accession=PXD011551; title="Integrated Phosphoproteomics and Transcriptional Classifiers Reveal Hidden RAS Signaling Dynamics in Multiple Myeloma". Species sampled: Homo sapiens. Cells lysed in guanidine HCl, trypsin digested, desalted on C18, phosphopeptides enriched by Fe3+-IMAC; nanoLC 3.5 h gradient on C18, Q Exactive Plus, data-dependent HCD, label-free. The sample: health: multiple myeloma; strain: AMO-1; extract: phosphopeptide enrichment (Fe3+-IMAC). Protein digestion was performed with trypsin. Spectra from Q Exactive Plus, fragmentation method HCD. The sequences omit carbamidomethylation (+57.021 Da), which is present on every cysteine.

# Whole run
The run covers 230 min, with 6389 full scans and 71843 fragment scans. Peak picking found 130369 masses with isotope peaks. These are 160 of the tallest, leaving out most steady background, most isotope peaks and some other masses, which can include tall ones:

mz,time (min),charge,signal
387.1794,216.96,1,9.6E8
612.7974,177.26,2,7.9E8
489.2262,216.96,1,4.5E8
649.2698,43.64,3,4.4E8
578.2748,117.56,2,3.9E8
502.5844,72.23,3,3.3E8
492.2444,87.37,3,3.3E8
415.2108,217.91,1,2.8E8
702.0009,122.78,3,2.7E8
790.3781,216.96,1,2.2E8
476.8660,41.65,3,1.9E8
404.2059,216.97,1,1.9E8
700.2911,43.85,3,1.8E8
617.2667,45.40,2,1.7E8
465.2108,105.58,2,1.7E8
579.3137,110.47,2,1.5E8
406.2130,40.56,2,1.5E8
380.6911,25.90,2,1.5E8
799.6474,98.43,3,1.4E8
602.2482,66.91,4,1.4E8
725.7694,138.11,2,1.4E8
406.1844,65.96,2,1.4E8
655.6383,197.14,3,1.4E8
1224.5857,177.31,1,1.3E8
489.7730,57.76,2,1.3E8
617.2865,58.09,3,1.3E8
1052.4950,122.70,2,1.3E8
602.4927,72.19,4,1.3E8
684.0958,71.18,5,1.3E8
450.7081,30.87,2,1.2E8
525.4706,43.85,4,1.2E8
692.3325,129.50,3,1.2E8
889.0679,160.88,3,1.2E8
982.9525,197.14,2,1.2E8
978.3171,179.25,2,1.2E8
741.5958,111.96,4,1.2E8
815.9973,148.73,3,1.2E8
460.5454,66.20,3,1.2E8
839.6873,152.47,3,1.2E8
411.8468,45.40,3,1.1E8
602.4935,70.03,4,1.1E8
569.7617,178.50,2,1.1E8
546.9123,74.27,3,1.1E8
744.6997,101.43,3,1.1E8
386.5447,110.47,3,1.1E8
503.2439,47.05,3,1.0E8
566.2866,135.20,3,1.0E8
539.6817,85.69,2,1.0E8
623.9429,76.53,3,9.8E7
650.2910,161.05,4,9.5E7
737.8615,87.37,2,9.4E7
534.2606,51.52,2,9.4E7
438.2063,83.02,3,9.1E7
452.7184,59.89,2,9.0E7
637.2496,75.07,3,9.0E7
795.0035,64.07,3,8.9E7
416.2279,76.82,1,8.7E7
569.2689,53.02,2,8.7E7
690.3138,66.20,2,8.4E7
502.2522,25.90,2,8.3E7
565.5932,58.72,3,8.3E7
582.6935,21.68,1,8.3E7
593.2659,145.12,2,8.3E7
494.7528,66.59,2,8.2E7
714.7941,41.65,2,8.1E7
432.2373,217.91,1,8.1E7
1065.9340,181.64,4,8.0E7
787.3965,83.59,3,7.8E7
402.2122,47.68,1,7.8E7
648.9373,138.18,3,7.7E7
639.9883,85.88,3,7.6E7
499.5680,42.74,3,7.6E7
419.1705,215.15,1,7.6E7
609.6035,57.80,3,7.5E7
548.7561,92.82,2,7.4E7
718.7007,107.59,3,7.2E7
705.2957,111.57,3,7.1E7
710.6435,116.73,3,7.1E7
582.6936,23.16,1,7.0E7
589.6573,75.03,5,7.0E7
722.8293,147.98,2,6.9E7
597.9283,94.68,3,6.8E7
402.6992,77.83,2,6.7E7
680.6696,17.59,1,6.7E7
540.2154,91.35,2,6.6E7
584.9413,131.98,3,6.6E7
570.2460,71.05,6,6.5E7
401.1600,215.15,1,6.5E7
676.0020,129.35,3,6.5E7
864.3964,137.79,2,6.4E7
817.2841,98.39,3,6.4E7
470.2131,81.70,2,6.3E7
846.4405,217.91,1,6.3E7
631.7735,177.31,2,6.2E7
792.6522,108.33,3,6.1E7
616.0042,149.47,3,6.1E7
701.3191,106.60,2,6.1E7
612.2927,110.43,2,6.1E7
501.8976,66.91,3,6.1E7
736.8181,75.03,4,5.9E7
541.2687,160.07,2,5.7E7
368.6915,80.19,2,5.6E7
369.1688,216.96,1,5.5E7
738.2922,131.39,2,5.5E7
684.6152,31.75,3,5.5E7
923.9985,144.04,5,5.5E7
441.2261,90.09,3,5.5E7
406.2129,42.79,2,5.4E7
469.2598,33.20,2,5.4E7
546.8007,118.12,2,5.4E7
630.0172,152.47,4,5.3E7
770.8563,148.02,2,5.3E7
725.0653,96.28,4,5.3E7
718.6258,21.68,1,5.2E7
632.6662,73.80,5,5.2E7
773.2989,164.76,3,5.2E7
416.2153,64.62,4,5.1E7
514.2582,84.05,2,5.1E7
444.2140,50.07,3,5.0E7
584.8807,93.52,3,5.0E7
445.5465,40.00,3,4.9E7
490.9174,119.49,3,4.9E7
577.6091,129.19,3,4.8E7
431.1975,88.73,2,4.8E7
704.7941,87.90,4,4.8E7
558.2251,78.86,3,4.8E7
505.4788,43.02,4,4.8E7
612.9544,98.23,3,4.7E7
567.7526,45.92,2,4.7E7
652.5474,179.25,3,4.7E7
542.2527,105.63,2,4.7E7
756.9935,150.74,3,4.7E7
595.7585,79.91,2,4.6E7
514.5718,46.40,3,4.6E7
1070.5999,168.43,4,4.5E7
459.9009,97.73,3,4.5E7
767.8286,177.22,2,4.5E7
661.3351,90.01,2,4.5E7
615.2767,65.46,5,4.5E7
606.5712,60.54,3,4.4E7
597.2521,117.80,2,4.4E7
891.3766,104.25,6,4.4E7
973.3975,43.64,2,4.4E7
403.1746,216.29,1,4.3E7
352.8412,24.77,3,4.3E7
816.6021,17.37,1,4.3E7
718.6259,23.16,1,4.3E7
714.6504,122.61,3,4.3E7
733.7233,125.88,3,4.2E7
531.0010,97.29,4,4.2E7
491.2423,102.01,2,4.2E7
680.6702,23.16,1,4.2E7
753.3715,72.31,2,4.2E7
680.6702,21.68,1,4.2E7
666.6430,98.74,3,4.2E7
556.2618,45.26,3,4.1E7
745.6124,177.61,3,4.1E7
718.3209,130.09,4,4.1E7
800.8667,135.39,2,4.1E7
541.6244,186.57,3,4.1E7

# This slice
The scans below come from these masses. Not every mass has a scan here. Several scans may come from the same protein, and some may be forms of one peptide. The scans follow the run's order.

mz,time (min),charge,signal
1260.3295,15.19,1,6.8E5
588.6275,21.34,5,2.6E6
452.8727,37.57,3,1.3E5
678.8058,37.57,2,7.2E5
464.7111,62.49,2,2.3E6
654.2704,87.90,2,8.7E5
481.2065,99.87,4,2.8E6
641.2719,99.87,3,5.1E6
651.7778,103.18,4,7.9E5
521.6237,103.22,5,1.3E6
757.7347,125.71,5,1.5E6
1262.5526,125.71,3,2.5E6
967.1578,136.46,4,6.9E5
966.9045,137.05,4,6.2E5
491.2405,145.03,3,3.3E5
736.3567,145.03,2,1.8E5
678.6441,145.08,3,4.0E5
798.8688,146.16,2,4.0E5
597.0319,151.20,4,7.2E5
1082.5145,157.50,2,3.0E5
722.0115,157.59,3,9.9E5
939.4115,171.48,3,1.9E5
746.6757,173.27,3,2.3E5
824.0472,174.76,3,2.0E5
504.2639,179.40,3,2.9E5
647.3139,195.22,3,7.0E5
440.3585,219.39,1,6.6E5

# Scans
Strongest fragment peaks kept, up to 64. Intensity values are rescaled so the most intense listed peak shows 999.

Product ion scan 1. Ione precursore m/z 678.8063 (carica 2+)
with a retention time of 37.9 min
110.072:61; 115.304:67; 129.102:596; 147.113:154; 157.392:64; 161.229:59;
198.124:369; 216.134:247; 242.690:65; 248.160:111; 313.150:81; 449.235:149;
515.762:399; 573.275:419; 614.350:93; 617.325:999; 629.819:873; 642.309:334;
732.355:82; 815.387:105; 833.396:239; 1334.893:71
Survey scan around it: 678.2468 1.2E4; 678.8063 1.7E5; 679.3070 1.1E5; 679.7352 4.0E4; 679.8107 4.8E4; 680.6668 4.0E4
Suggested sequence: LDS(ph)KTDPASNTK
Confidence: 0.98
Ions assigned: {"y1-18": 129.102, "y1": 147.113, "y2": 248.160, "y4": 449.235, "y10-98^2": 515.762, "y11-98^2": 573.275, "y6": 617.325, "parent-98^2": 629.819, "b6-98": 642.309, "y7": 732.355, "y8-18": 815.387, "y8": 833.396}

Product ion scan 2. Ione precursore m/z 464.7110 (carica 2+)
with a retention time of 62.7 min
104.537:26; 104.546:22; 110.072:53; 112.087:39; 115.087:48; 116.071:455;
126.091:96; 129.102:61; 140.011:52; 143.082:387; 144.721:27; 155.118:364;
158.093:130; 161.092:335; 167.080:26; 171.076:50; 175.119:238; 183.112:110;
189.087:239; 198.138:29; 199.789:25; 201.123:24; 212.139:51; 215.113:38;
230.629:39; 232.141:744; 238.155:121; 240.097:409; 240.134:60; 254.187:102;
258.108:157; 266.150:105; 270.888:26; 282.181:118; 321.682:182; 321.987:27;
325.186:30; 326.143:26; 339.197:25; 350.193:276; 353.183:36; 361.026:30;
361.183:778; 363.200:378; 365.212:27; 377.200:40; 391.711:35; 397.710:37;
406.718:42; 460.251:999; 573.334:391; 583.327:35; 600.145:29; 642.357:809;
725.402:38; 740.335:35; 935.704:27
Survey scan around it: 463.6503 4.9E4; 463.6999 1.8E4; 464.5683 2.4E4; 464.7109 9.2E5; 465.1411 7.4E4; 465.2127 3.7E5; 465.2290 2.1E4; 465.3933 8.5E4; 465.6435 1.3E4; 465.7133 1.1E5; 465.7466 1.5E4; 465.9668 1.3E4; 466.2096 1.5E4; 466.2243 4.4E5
Suggested sequence: STS(ph)LVEGR
Confidence: 0.99
Ions assigned: {"immonium R-17": 112.087, "y1-17": 158.093, "a2": 161.092, "b2-18": 171.076, "y1": 175.119, "b2": 189.087, "y2-17": 215.113, "y4^2": 230.629, "y2": 232.141, "b3-98": 258.108, "y6-98^2": 321.682, "y3": 361.183, "y4": 460.251, "y5": 573.334, "y6-98": 642.357, "y6": 740.335}

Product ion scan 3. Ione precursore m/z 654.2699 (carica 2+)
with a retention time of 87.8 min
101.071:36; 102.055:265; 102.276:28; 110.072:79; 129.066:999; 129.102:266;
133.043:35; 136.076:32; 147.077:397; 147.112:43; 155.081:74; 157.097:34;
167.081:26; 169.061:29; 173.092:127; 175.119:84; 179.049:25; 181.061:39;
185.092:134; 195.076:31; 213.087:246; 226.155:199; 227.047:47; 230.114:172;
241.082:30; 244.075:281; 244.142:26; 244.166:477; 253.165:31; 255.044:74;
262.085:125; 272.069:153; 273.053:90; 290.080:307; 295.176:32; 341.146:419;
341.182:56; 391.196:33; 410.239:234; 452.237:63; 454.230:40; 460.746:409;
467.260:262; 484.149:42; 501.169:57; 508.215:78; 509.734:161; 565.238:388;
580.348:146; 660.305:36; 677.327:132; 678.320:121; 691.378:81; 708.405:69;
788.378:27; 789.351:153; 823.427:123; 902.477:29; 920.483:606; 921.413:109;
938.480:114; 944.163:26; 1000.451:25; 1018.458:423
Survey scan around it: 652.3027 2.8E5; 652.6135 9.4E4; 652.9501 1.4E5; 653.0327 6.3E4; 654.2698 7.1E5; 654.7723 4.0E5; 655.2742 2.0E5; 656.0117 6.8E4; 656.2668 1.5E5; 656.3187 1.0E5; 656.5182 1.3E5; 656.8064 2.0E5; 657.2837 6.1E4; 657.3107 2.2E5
Suggested sequence: ECPDQLGPS(ph)PK
Confidence: 0.99
Ions assigned: {"immonium Q": 101.071, "a1": 102.055, "y1-18": 129.102, "immonium C(cam)": 133.043, "y1": 147.112, "GP internal": 155.081, "PD-28 internal": 185.092, "PD internal": 213.087, "y2-18": 226.155, "y2": 244.166, "a2": 262.085, "b2-18": 272.069, "b2": 290.080, "PDQ internal": 341.146, "y4-98": 410.239, "PDQL internal": 454.230, "y9-98^2": 460.746, "y5-98": 467.260, "b4-18": 484.149, "y4": 508.215, "y9^2": 509.734, "y5": 565.238, "y6-98": 580.348, "y6-18": 660.305, "y6": 678.320, "y7-98": 708.405, "y7-18": 788.378, "y7-17": 789.351, "y8-98": 823.427, "y9-98": 920.483, "y8": 921.413, "y9-18": 1000.451, "y9": 1018.458}

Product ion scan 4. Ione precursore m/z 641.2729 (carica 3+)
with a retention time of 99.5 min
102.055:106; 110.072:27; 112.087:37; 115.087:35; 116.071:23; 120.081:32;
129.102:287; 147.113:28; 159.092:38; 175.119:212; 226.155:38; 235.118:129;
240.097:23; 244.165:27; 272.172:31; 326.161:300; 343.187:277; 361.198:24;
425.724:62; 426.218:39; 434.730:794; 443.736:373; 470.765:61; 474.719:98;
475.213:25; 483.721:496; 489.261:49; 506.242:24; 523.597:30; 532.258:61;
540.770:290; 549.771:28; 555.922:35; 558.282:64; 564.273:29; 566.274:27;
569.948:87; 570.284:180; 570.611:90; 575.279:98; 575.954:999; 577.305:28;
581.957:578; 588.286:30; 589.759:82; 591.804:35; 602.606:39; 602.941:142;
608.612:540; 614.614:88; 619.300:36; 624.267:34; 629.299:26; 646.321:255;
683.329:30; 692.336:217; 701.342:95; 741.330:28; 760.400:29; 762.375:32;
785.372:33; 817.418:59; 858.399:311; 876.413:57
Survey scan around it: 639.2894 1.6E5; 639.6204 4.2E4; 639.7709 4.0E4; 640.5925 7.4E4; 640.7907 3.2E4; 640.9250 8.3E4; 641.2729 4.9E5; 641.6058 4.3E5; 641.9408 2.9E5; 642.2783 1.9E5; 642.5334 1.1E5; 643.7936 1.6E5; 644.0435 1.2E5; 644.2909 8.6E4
Suggested sequence: WRPHS(ph)PDGPRS(ph)AGWR
Confidence: 0.99
Ions assigned: {"immonium H": 110.072, "immonium R-17": 112.087, "immonium W": 159.092, "y1": 175.119, "PH internal": 235.118, "b2-17": 326.161, "b2": 343.187, "y2": 361.198, "y8-98^2": 434.730, "y8-18^2": 474.719, "y8-17^2": 475.213, "y8^2": 483.721, "y4": 489.261, "y10-98^2": 540.770, "y5-98": 558.282, "b4": 577.305, "y10^2": 589.759, "parent-98^3": 608.612, "y11-98^2": 624.267, "b5-98": 646.321, "y13-98^2": 741.330, "b7-98": 858.399}

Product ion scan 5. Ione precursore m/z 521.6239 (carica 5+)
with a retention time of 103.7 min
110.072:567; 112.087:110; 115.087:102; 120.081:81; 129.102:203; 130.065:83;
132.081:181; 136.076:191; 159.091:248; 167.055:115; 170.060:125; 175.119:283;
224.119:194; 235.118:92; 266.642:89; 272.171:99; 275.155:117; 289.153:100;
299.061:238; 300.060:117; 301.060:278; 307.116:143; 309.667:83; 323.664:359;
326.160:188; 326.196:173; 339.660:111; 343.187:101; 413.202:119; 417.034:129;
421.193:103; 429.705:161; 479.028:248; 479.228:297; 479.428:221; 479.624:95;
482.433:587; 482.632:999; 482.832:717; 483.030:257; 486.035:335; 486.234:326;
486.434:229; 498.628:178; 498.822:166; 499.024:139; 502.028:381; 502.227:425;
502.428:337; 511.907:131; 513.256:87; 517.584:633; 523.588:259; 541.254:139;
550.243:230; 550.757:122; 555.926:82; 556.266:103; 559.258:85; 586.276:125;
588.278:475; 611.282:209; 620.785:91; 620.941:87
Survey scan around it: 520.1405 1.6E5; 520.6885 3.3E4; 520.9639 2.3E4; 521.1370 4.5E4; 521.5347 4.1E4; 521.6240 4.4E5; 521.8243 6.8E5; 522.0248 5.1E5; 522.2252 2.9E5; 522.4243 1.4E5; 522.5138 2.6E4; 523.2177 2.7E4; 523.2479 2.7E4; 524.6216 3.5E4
Suggested sequence: WRPHS(ph)PDGPRS(ph)AGWREHMER
Confidence: 0.90
Ions assigned: {"immonium H": 110.072, "immonium R-17": 112.087, "immonium W": 159.091, "y1": 175.119, "b4^2": 289.153, "b5-98^2": 323.664, "b2-17": 326.160, "b2": 343.187, "b7-98^2": 429.705, "parent-98^5": 502.028, "parent-98^5 iso1": 502.227, "parent-98^5 iso2": 502.428, "y13^3": 550.243, "y8^2": 550.757, "y9^2": 586.276, "y10-98^2": 620.785, "y15^3": 620.941}

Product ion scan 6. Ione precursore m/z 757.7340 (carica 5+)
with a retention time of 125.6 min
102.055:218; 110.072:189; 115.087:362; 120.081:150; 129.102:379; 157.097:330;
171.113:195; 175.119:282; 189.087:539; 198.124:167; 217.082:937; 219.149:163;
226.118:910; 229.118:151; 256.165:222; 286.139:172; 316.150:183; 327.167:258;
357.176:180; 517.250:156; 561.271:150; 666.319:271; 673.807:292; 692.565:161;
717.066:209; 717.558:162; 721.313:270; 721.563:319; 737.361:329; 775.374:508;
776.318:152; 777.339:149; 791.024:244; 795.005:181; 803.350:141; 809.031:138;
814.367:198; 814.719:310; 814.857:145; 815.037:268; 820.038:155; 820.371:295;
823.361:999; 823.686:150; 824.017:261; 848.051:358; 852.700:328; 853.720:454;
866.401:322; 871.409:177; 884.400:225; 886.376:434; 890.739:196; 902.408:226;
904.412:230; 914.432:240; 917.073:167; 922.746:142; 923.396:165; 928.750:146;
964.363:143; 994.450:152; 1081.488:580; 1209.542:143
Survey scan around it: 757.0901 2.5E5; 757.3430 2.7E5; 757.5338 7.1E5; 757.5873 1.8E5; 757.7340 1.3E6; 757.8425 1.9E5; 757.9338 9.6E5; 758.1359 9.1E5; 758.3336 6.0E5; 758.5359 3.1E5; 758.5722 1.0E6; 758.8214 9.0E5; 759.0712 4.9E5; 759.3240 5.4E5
Suggested sequence: VGVEASEETPQTS(ph)SSSARPGTPSDHQSQEASQFER with an M+1 precursor
Confidence: 0.15
Also possible: VGVEASEETPQTSS(ph)SSARPGTPSDHQSQEASQFER with an M+1 precursor (prob. 0.15); VGVEASEETPQTSSSSARPGT(ph)PSDHQSQEASQFER with an M+1 precursor (prob. 0.15); VGVEAS(ph)EETPQTSSSSARPGTPSDHQSQEASQFER with an M+1 precursor (prob. 0.10)
Ions assigned (top candidate): {"immonium E": 102.055, "immonium H": 110.072, "immonium F": 120.081, "a2": 129.102, "b2": 157.097, "y1": 175.119, "SE-28 internal": 189.087, "SE internal": 217.082, "y3^2": 226.118, "VE internal": 229.118, "b3": 256.165, "GVE internal": 286.139, "TPQ internal": 327.167, "GVEA internal": 357.176, "y4-18": 561.271, "y5": 666.319, "y11^2": 673.807, "y6": 737.361, "y14-17^2": 814.857, "y14^2": 823.361, "y23^3": 852.700, "y7": 866.401, "b9-18": 884.400, "y24^3": 886.376, "b9": 902.408, "y8": 994.450, "y9": 1081.488, "y10": 1209.542}

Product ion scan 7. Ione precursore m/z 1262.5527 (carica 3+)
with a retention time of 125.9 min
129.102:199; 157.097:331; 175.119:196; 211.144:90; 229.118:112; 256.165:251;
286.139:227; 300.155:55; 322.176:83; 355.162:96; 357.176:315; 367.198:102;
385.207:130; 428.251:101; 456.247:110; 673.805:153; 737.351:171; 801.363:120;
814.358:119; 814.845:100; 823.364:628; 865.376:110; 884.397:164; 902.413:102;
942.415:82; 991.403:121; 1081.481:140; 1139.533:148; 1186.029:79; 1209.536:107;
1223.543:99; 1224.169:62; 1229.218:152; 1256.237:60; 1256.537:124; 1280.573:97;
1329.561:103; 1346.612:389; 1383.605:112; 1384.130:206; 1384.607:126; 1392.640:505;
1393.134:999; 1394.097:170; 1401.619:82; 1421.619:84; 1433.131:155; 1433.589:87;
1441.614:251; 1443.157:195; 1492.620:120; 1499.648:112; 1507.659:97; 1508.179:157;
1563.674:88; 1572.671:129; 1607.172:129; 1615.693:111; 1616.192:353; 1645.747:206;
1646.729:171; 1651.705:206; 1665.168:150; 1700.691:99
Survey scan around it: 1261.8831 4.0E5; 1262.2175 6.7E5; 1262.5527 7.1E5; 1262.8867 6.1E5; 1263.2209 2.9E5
Suggested sequence: VGVEASEETPQTSSSSARPGT(ph)PSDHQSQEASQFER with an M+2 precursor
Confidence: 0.35
Also possible: VGVEASEETPQTSS(ph)SSARPGTPSDHQSQEASQFER with an M+2 precursor (prob. 0.15); VGVEASEETPQTSSS(ph)SARPGTPSDHQSQEASQFER with an M+2 precursor (prob. 0.15); VGVEASEETPQTSSSS(ph)ARPGTPSDHQSQEASQFER with an M+2 precursor (prob. 0.15)
Ions assigned (top candidate): {"a2": 129.102, "b2": 157.097, "y1": 175.119, "VE internal": 229.118, "b3": 256.165, "GVE internal": 286.139, "VEA internal": 300.155, "GVEA internal": 357.176, "b4-18": 367.198, "b4": 385.207, "a5": 428.251, "b5": 456.247, "y11^2": 673.805, "y6": 737.351, "b8": 801.363, "y14-18^2": 814.358, "y14-17^2": 814.845, "y14^2": 823.364, "b9-18": 884.397, "b9": 902.413, "y9": 1081.481, "y22-98^2": 1186.029, "y10": 1209.536, "parent-98^3": 1229.218, "y11": 1346.612, "b14-18": 1384.607, "y26-98^2": 1392.640, "y26-98^2 iso1": 1393.134, "y26^2": 1441.614, "y27-98^2": 1443.157, "y28-98^2": 1507.659, "y30-98^2": 1615.693, "y30-98^2 iso1": 1616.192}

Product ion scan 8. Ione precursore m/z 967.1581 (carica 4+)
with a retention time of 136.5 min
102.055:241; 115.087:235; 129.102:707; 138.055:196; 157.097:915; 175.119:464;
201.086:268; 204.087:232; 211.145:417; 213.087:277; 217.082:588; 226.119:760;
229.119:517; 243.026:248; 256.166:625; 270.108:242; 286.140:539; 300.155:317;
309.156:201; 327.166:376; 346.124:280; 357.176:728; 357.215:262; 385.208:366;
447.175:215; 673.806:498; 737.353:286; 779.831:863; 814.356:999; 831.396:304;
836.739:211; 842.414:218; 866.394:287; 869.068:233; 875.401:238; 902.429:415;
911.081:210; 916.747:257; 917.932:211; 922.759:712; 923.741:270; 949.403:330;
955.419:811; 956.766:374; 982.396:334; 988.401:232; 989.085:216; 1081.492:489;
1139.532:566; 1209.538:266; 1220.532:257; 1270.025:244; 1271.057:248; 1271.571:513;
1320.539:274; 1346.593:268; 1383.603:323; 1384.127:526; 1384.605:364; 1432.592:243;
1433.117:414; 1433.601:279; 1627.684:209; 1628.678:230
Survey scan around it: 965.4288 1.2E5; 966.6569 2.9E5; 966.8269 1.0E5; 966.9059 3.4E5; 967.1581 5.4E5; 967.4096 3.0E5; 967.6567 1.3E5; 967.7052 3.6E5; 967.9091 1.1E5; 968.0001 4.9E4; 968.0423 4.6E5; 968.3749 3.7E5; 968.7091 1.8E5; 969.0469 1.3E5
Suggested sequence: VGVEASEET(ph)PQTSSSSARPGTPS(ph)DHQSQEASQFER with an M+2 precursor
Confidence: 0.20
Also possible: VGVEASEETPQTSSSSARPGT(ph)PS(ph)DHQSQEASQFER with an M+2 precursor (prob. 0.10); VGVEASEETPQTS(ph)SSSARPGTPS(ph)DHQSQEASQFER with an M+2 precursor (prob. 0.05); VGVEASEETPQTSS(ph)SSARPGTPS(ph)DHQSQEASQFER with an M+2 precursor (prob. 0.05)
Ions assigned (top candidate): {"immonium E": 102.055, "a2": 129.102, "b2": 157.097, "y1": 175.119, "y3^2": 226.119, "b3": 256.166, "GVE internal": 286.140, "VEA internal": 300.155, "PQT-18 internal": 309.156, "PQT internal": 327.166, "SEE internal": 346.124, "GVEA internal": 357.176, "a4": 357.215, "b4": 385.208, "y11^2": 673.806, "y6": 737.353, "y14-98^2": 814.356, "y7": 866.394, "y9": 1081.492, "y10": 1209.538, "y23-17^2": 1270.025, "y24-17^2": 1320.539, "y11": 1346.593, "b14-98": 1384.605, "y26-18^2": 1432.592, "y26-17^2": 1433.117, "y14-98": 1627.684, "y14-98 iso1": 1628.678}

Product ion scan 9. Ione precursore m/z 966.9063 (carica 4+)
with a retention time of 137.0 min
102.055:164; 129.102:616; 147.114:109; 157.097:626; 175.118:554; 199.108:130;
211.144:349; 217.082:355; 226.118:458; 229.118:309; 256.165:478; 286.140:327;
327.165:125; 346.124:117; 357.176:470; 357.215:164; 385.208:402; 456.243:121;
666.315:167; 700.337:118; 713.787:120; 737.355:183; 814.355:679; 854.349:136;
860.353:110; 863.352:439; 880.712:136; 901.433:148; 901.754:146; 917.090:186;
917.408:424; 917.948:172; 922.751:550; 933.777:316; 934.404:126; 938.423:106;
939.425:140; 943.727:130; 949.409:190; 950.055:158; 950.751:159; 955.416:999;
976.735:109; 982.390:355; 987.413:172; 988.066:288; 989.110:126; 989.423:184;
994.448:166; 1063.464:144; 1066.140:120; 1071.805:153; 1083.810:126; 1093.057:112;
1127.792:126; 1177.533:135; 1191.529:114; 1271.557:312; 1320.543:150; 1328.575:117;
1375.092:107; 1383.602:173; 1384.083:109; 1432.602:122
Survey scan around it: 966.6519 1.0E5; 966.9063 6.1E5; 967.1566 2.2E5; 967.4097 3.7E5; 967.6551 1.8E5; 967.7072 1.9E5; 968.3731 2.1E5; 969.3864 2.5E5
Suggested sequence: VGVEASEETPQTS(ph)SSSARPGTPSDHQS(ph)QEASQFER with an M+1 precursor
Confidence: 0.15
Also possible: VGVEASEETPQTSS(ph)SSARPGTPSDHQS(ph)QEASQFER with an M+1 precursor (prob. 0.15); VGVEASEET(ph)PQTSSSSARPGTPSDHQS(ph)QEASQFER with an M+1 precursor (prob. 0.10); VGVEASEETPQTSSS(ph)SARPGTPSDHQS(ph)QEASQFER with an M+1 precursor (prob. 0.10)
Ions assigned (top candidate): {"immonium E": 102.055, "a2": 129.102, "b2": 157.097, "y1": 175.118, "TP internal": 199.108, "SE internal": 217.082, "y3^2": 226.118, "VE internal": 229.118, "b3": 256.165, "GVE internal": 286.140, "TPQ internal": 327.165, "SEE internal": 346.124, "GVEA internal": 357.176, "a4": 357.215, "b4": 385.208, "b5": 456.243, "y5": 666.315, "y11^2": 713.787, "y6": 737.355, "y14-98^2": 814.355, "y14-18^2": 854.349, "y14^2": 863.352, "y17-17^2": 982.390, "y26^3": 988.066, "y8": 994.448, "y9-98": 1063.464, "y11-98": 1328.575, "y25-98^2": 1384.083, "y26-98^2": 1432.602}

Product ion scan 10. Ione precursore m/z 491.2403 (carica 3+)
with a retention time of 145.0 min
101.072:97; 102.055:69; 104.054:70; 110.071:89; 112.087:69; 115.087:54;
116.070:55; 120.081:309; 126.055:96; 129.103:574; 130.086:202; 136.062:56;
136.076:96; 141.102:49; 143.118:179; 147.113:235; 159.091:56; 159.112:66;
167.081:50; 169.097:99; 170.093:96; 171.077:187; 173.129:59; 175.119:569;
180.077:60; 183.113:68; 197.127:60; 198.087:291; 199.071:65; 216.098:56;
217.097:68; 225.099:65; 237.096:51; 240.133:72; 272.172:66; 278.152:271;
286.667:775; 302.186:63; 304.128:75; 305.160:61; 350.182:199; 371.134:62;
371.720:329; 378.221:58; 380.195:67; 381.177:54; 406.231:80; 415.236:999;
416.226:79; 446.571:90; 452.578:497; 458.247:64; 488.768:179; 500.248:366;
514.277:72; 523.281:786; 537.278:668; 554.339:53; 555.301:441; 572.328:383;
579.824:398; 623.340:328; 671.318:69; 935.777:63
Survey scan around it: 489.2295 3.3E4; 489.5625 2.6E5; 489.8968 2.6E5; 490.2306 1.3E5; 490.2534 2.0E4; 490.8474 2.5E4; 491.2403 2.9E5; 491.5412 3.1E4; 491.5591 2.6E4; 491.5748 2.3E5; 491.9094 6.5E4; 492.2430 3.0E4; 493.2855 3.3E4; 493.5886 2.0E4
Suggested sequence: QSIS(ph)FSGLPSGRR
Confidence: 0.99
Ions assigned: {"a1": 101.072, "immonium R-17": 112.087, "immonium F": 120.081, "y1": 175.119, "b2-18": 198.087, "b2-17": 199.071, "b2": 216.098, "y5-17^2": 278.152, "y5^2": 286.667, "y7^2": 371.720, "y8-18^2": 406.231, "y8^2": 415.236, "y4-17": 458.247, "y9^2": 488.768, "y10-98^2": 523.281, "y5-17": 555.301, "y5": 572.328, "y11-98^2": 579.824, "y12-98^2": 623.340}

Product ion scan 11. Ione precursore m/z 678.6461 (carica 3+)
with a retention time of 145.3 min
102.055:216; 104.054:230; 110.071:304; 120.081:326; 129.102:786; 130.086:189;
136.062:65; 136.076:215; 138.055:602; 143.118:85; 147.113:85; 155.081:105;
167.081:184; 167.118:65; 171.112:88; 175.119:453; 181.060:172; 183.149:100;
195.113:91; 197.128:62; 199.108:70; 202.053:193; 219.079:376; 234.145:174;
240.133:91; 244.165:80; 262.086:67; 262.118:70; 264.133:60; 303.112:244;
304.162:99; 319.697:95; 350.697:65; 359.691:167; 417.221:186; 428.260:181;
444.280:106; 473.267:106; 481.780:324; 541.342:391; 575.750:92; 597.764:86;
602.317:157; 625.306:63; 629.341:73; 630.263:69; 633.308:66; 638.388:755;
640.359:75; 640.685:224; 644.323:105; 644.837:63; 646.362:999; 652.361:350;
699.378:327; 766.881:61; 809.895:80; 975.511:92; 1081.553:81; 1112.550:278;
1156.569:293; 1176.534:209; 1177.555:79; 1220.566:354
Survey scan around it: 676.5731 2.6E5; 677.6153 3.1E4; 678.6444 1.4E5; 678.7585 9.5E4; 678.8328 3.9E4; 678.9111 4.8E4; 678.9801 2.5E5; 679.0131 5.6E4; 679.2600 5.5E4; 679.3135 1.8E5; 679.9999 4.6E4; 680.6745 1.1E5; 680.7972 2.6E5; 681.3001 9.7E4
Suggested sequence: MGNLQNS(ph)PVNM(ox)NPPPLSK
Confidence: 0.90
Ions assigned: {"immonium M": 104.054, "y1-18": 129.102, "y1-17": 130.086, "y1": 147.113, "y2": 234.145, "b3": 303.112, "y6^2": 319.697, "y4": 444.280, "y6": 638.388}

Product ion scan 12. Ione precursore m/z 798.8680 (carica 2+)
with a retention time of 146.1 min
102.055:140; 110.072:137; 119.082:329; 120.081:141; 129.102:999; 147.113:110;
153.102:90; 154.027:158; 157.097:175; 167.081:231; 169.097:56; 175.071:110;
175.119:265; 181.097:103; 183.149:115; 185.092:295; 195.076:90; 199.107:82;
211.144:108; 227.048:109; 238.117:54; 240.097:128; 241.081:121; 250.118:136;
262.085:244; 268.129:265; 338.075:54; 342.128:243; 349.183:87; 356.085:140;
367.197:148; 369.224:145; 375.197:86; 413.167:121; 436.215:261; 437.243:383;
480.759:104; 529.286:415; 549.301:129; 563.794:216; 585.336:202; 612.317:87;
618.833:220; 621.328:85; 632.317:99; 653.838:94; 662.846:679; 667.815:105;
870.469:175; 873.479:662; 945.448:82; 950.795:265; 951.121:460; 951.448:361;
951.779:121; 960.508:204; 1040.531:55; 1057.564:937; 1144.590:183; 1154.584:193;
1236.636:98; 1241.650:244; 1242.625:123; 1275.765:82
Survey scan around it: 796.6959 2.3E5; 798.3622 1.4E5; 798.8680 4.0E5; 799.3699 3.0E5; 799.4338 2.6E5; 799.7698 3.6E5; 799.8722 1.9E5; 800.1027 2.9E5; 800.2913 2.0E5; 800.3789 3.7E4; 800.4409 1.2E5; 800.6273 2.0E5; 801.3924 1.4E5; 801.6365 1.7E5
Suggested sequence: SST(ph)PSPSPLNLSSSR
Confidence: 0.98
Ions assigned: {"PS-28 internal": 157.097, "PS-18 internal": 167.081, "b2": 175.071, "y1": 175.119, "PL-28 internal": 183.149, "PS internal": 185.092, "PL internal": 211.144, "b3-18": 338.075, "y3": 349.183, "b3": 356.085, "y4": 436.215, "y8^2": 437.243, "y9^2": 480.759, "y10^2": 529.286, "y5": 549.301, "y11-18^2": 563.794, "y12-18^2": 612.317, "y12^2": 621.328, "y13-98^2": 662.846, "y8": 873.479, "y9": 960.508, "y10-17": 1040.531, "y10": 1057.564, "y11": 1144.590, "y12": 1241.650}

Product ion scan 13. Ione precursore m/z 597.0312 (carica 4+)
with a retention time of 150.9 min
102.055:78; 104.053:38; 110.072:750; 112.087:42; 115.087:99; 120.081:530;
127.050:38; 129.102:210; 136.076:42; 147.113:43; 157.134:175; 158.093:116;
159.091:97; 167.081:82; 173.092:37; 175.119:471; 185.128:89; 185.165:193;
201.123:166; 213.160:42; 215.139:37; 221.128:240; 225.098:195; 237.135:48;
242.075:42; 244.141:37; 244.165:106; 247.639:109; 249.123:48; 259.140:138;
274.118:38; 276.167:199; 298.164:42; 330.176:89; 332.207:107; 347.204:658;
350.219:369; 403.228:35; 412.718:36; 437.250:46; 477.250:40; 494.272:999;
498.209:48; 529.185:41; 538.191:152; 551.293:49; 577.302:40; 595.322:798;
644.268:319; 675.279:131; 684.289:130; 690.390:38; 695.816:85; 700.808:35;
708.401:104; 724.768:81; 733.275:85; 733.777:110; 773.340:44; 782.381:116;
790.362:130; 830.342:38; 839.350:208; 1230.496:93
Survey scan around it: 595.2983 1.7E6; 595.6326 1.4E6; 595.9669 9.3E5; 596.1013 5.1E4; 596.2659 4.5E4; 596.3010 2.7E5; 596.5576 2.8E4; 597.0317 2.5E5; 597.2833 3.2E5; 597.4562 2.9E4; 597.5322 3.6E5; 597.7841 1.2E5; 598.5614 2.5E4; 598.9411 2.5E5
Suggested sequence: LVHSGSGCRS(ph)PSLGSDLTFATR
Confidence: 0.40
Also possible: LVHSGSGCRSPS(ph)LGSDLTFATR (prob. 0.20); LVHSGSGCRSPSLGS(ph)DLTFATR (prob. 0.15); LVHSGS(ph)GCRSPSLGSDLTFATR (prob. 0.15)
Ions assigned (top candidate): {"immonium H": 110.072, "immonium R-17": 112.087, "immonium F": 120.081, "y1-17": 158.093, "AT internal": 173.092, "y1": 175.119, "a2": 185.165, "SL internal": 201.123, "b2": 213.160, "LT internal": 215.139, "TF-28 internal": 221.128, "HS internal": 225.098, "VH internal": 237.135, "b5^2": 247.639, "TF internal": 249.123, "y2-17": 259.140, "y2": 276.167, "y5^2": 298.164, "y3-17": 330.176, "b3-18": 332.207, "y3": 347.204, "b3": 350.219, "b4": 437.250, "y4-17": 477.250, "b5": 494.272, "y5": 595.322, "b12-18^2": 644.268, "y6-18": 690.390, "b13-18^2": 700.808, "y6": 708.401, "b16-98^2": 790.362, "b16^2": 839.350}

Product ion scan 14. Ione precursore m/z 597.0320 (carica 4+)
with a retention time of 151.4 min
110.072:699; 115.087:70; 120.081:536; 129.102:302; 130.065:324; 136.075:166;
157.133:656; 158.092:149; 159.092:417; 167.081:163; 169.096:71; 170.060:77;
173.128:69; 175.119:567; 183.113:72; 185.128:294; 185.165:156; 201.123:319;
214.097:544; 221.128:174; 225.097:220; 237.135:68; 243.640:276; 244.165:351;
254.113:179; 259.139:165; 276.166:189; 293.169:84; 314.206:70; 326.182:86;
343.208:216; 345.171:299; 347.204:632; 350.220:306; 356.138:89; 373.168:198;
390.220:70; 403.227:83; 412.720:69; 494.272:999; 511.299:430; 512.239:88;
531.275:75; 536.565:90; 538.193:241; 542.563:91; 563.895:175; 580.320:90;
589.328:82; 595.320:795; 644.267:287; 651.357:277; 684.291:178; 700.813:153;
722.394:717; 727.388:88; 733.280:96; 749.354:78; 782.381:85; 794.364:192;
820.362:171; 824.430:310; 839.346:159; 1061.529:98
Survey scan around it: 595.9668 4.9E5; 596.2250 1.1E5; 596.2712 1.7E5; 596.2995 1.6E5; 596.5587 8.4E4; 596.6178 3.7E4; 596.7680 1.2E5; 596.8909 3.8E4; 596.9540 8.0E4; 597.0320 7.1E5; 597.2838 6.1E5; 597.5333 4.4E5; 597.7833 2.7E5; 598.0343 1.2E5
Suggested sequence: LVHSGSGCRS(ph)PSLGSDLTFATR
Confidence: 0.35
Also possible: LVHSGS(ph)GCRSPSLGSDLTFATR (prob. 0.20); LVHS(ph)GSGCRSPSLGSDLTFATR (prob. 0.20); LVHSGSGCRSPS(ph)LGSDLTFATR (prob. 0.05)
Ions assigned (top candidate): {"immonium H": 110.072, "immonium F": 120.081, "y1-17": 158.092, "y1": 175.119, "a2": 185.165, "y2-17": 259.139, "y2": 276.166, "y3": 347.204, "b3": 350.220, "b5": 494.272, "b10-98^2": 512.239, "y5": 595.320, "b12-18^2": 644.267, "b13-18^2": 700.813}

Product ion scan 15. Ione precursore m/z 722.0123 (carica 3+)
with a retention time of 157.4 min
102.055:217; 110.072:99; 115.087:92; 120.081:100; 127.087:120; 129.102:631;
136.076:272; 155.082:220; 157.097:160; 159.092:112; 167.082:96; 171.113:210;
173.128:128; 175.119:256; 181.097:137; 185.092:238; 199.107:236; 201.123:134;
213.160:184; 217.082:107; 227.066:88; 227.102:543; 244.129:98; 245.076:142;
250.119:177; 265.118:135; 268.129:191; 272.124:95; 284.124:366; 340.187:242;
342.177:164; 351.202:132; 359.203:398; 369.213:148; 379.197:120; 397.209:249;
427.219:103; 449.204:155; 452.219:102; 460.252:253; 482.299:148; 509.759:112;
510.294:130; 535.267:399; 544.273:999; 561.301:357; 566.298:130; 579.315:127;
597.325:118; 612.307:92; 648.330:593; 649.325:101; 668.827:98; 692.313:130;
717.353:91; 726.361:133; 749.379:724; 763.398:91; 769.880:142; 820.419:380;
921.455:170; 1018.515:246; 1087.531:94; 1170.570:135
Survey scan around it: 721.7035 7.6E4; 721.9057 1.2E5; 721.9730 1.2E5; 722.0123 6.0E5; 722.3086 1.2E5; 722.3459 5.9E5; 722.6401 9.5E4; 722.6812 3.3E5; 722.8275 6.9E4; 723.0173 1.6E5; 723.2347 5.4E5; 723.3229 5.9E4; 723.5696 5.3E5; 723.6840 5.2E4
Suggested sequence: LGPELSPSPTS(ph)PTATSTTPSR
Confidence: 0.95
Ions assigned: {"immonium E": 102.055, "GP-28 internal": 127.087, "GP internal": 155.082, "SP-28 internal": 157.097, "SP-18 internal": 167.082, "b2": 171.113, "LS-28 internal": 173.128, "y1": 175.119, "PT-18 internal": 181.097, "SP internal": 185.092, "PT internal": 199.107, "LS internal": 201.123, "PE internal": 227.102, "SPS internal": 272.124, "GPE internal": 284.124, "PEL internal": 340.187, "y3-17": 342.177, "y3": 359.203, "a4": 369.213, "b4-18": 379.197, "b4": 397.209, "PELS internal": 427.219, "y4": 460.252, "a5": 482.299, "y10^2": 509.759, "b5": 510.294, "y5-17": 544.273, "y5": 561.301, "b6-18": 579.315, "b6": 597.325, "y6": 648.330, "y13^2": 692.313, "y7": 749.379, "b8-18": 763.398, "y8": 820.419, "y9": 921.455, "y10": 1018.515, "y11-98": 1087.531}

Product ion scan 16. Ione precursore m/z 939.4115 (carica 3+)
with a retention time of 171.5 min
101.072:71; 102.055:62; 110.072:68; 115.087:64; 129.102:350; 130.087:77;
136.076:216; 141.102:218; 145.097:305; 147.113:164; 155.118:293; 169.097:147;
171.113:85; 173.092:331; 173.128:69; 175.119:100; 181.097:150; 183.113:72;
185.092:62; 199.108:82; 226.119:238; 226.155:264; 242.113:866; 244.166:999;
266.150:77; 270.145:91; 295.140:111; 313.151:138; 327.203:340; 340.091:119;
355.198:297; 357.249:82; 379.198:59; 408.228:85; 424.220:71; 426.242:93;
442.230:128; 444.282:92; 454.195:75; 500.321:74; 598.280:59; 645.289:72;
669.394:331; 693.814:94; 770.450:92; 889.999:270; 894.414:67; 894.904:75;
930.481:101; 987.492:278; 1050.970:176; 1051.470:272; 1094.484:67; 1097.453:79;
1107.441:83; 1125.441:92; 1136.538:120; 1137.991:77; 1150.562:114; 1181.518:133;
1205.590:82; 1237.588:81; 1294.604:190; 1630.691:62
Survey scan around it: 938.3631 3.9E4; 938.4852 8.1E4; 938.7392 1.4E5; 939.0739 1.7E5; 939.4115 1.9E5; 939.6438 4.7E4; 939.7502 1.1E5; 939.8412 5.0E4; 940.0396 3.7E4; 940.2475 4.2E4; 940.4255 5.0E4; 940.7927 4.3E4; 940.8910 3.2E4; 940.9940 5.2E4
Suggested sequence: APPASGDGFEPQ(deam)MVKS(ph)PSFGGASEASAR
Confidence: 0.30
Also possible: APPASGDGFEPQMVKS(ph)PSFGGASEASAR with an M+1 precursor (prob. 0.15)
Ions assigned (top candidate): {"immonium E": 102.055, "a2": 141.102, "b2": 169.097, "y1": 175.119, "b3": 266.150, "b5": 424.220, "y12": 1136.538}

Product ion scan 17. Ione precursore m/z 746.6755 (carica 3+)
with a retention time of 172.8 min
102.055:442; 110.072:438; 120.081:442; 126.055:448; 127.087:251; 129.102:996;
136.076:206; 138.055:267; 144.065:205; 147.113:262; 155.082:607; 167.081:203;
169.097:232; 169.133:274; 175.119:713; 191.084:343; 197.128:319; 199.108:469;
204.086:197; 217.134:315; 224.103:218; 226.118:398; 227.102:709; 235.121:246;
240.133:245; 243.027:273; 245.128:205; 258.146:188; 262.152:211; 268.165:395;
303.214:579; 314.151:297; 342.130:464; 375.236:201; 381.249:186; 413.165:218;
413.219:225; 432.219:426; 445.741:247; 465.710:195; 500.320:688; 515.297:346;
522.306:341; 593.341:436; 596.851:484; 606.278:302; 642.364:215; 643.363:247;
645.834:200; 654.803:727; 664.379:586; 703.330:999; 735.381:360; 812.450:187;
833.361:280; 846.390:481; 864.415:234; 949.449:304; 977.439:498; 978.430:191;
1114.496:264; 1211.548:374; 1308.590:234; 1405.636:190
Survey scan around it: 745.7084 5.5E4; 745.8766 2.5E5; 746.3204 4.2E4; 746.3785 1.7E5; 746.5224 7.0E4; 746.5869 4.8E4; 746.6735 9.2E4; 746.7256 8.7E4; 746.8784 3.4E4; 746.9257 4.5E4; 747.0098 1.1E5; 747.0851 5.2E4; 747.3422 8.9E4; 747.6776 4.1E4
Suggested sequence: VPFS(ph)PGPAPPPHMGELDQER
Confidence: 0.99
Ions assigned: {"immonium E": 102.055, "immonium H": 110.072, "immonium F": 120.081, "a2": 169.133, "y1": 175.119, "b2": 197.128, "GPA internal": 226.118, "b4-98": 413.219, "y3": 432.219, "y10^2": 606.278, "y11^2": 654.803, "y12^2": 703.330, "b8-98": 735.381, "b8": 833.361, "y7": 846.390, "y16^2": 864.415, "y8": 977.439, "y9": 1114.496, "y10": 1211.548, "y11": 1308.590, "y12": 1405.636}

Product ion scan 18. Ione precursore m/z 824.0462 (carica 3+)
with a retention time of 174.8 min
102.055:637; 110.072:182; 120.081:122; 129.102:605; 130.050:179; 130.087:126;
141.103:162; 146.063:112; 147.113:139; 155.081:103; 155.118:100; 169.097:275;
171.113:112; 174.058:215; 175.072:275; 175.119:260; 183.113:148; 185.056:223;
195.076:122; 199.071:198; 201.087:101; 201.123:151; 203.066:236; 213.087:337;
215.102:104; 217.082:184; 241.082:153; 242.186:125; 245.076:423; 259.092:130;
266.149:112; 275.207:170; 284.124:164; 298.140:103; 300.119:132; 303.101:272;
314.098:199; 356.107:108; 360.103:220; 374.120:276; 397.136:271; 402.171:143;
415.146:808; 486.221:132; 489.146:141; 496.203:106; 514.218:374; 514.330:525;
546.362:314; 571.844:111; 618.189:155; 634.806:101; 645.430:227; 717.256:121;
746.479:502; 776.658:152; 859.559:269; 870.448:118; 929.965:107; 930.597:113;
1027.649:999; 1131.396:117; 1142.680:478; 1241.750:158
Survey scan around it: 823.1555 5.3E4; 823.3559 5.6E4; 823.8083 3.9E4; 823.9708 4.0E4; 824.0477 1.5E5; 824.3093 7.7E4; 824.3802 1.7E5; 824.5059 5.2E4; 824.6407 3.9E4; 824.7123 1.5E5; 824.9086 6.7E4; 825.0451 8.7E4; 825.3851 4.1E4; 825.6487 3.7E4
Suggested sequence: DSET(ph)VDEDEEVDPALTVGTIKK
Confidence: 0.85
Also possible: DS(ph)ETVDEDEEVDPALTVGTIKK (prob. 0.15)
Ions assigned (top candidate): {"immonium E": 102.055, "y1-18": 129.102, "y1-17": 130.087, "PA-28 internal": 141.103, "y1": 147.113, "PA internal": 169.097, "a2": 175.072, "TV-18 internal": 183.113, "b2-18": 185.056, "SE-18 internal": 199.071, "TV internal": 201.123, "b2": 203.066, "DP internal": 213.087, "VD internal": 215.102, "SE internal": 217.082, "EE-18 internal": 241.082, "IK internal": 242.186, "DE internal": 245.076, "EE internal": 259.092, "y2": 275.207, "DPA internal": 284.124, "b3-18": 314.098, "EDE-18 internal": 356.107, "DED internal": 360.103, "EDE internal": 374.120, "b4-98": 415.146, "DEDE internal": 489.146, "b5-98": 514.218, "y10^2": 514.330, "y5": 546.362, "y11^2": 571.844, "y6": 645.430, "y7": 746.479, "y8": 859.559, "y17^2": 929.965, "y9": 930.597, "y10": 1027.649, "b10-98": 1131.396, "y11": 1142.680, "y12": 1241.750}

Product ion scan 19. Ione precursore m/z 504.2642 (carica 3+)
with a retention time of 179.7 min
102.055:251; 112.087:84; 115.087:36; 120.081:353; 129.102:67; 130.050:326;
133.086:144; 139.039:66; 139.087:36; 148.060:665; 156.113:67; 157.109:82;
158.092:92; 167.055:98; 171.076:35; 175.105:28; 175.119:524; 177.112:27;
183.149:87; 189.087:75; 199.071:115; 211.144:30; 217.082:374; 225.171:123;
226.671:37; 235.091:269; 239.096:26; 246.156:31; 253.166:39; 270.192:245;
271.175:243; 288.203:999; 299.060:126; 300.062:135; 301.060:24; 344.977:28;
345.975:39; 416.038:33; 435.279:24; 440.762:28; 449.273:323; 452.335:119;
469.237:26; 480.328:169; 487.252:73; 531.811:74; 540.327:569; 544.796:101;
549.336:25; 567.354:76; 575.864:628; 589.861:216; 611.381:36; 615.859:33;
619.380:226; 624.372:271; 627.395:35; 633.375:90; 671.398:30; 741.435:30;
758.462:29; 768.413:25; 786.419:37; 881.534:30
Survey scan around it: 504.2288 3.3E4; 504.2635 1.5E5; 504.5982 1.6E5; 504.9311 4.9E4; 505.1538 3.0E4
Suggested sequence: RLPIFNRIS(ph)VSE
Confidence: 0.99
Ions assigned: {"immonium E": 102.055, "immonium R-17": 112.087, "immonium F": 120.081, "y1-18": 130.050, "y1": 148.060, "b3-18^2": 175.119, "LP-28 internal": 183.149, "LP internal": 211.144, "y2-18": 217.082, "y2": 235.091, "b2-17": 253.166, "b2": 270.192, "b7-17^2": 440.762, "b7^2": 449.273, "a4": 452.335, "b4": 480.328, "b9-98^2": 540.327, "b10-98^2": 589.861, "b5": 627.395, "b11-98^2": 633.375, "b6": 741.435}

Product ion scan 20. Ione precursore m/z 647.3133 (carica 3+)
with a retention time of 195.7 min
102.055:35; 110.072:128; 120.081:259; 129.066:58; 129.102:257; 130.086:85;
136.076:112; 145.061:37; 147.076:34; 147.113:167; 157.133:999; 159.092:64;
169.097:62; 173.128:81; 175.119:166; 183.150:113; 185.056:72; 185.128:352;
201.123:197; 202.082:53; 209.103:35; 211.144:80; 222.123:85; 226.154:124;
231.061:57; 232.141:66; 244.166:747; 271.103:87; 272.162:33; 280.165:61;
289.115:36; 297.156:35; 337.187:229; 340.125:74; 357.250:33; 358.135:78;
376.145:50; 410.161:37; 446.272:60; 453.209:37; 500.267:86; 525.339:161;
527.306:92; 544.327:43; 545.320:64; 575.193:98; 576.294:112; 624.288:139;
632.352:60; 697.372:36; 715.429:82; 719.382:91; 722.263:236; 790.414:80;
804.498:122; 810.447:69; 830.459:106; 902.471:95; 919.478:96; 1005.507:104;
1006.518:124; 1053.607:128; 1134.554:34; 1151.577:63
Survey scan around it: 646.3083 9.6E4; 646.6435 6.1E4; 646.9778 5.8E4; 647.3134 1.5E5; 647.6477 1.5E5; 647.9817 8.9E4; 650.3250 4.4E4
Suggested sequence: ALSSGGS(ph)ITSPPLS(ph)PALPK
Confidence: 0.35
Also possible: ALSS(ph)GGSITSPPLS(ph)PALPK (prob. 0.25); ALSSGGSITS(ph)PPLS(ph)PALPK (prob. 0.20); ALSSGGSIT(ph)SPPLS(ph)PALPK (prob. 0.10)
Ions assigned (top candidate): {"y1-18": 129.102, "y1-17": 130.086, "y1": 147.113, "a2": 157.133, "b2": 185.128, "SGG internal": 202.082, "y2-18": 226.154, "y2": 244.166, "b3": 272.162, "SSGG internal": 289.115, "y3": 357.250, "y9^2": 500.267, "y5": 525.339, "y11-98^2": 545.320, "y8-98": 804.498, "y8": 902.471}

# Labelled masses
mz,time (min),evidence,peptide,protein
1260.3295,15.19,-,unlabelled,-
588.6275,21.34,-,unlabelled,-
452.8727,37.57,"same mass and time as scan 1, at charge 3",LDS(ph)KTDPASNTK,NCOA2
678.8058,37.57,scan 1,LDS(ph)KTDPASNTK,NCOA2
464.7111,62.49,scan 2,STS(ph)LVEGR,ZFP36
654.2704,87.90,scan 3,ECPDQLGPS(ph)PK,NCOA2
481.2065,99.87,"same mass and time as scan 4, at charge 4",WRPHS(ph)PDGPRS(ph)AGWR,GIGYF2
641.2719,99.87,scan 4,WRPHS(ph)PDGPRS(ph)AGWR,GIGYF2
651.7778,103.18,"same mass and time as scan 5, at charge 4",WRPHS(ph)PDGPRS(ph)AGWREHMER,GIGYF2
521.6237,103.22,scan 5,WRPHS(ph)PDGPRS(ph)AGWREHMER,GIGYF2
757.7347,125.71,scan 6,VGVEASEETPQTS(ph)SSSARPGTPSDHQSQEASQFER with an M+1 precursor (only a guess),"GIGYF2, if the peptide is right"
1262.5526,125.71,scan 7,VGVEASEETPQTSSSSARPGT(ph)PSDHQSQEASQFER with an M+2 precursor (only a guess),"GIGYF2, if the peptide is right"
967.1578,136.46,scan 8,VGVEASEET(ph)PQTSSSSARPGTPS(ph)DHQSQEASQFER with an M+2 precursor (only a guess),"GIGYF2, if the peptide is right"
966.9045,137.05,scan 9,VGVEASEETPQTS(ph)SSSARPGTPSDHQS(ph)QEASQFER with an M+1 precursor (only a guess),"GIGYF2, if the peptide is right"
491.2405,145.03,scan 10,QSIS(ph)FSGLPSGRR,ZFP36
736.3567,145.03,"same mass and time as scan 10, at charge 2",QSIS(ph)FSGLPSGRR,ZFP36
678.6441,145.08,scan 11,MGNLQNS(ph)PVNM(ox)NPPPLSK,NCOA2
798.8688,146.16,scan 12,SST(ph)PSPSPLNLSSSR,ZEB1
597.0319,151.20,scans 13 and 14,LVHSGSGCRS(ph)PSLGSDLTFATR (site uncertain),SNTB2
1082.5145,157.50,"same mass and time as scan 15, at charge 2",LGPELSPSPTS(ph)PTATSTTPSR,ZFP36
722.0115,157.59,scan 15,LGPELSPSPTS(ph)PTATSTTPSR,ZFP36
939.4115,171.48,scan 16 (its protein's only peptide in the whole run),APPASGDGFEPQ(deam)MVKS(ph)PSFGGASEASAR (only a guess),"TRAPPC12, if the peptide is right (rests on one peptide)"
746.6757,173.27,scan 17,VPFS(ph)PGPAPPPHMGELDQER,GIGYF2
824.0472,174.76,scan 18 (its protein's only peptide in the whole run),DSET(ph)VDEDEEVDPALTVGTIKK (site uncertain),PDCD11 (rests on one peptide)
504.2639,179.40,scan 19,RLPIFNRIS(ph)VSE,ZFP36
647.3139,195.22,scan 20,ALSSGGS(ph)ITSPPLS(ph)PALPK (site uncertain),GIGYF2
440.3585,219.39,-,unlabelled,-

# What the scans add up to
- Scans 1, 3 and 11: 3 peptides of Nuclear receptor coactivator 2 (NCOA2, Q15596). These scans cover residues 21-31, 559-576 and 769-780 of its 1464 residues.
- Scans 2, 10, 15 and 19: 4 peptides of mRNA decay activator protein ZFP36 (ZFP36, P26651). These scans cover residues 58-65, 83-103, 183-195 and 315-326 of its 326 residues.
- Scans 4, 5, 17 and 20: 4 peptides of GRB10-interacting GYF protein 2 (GIGYF2, Q6Y7W6). These scans cover residues 17-35, 232-251 and 590-609 of its 1299 residues. Scans 6, 7, 8 and 9 may belong here too.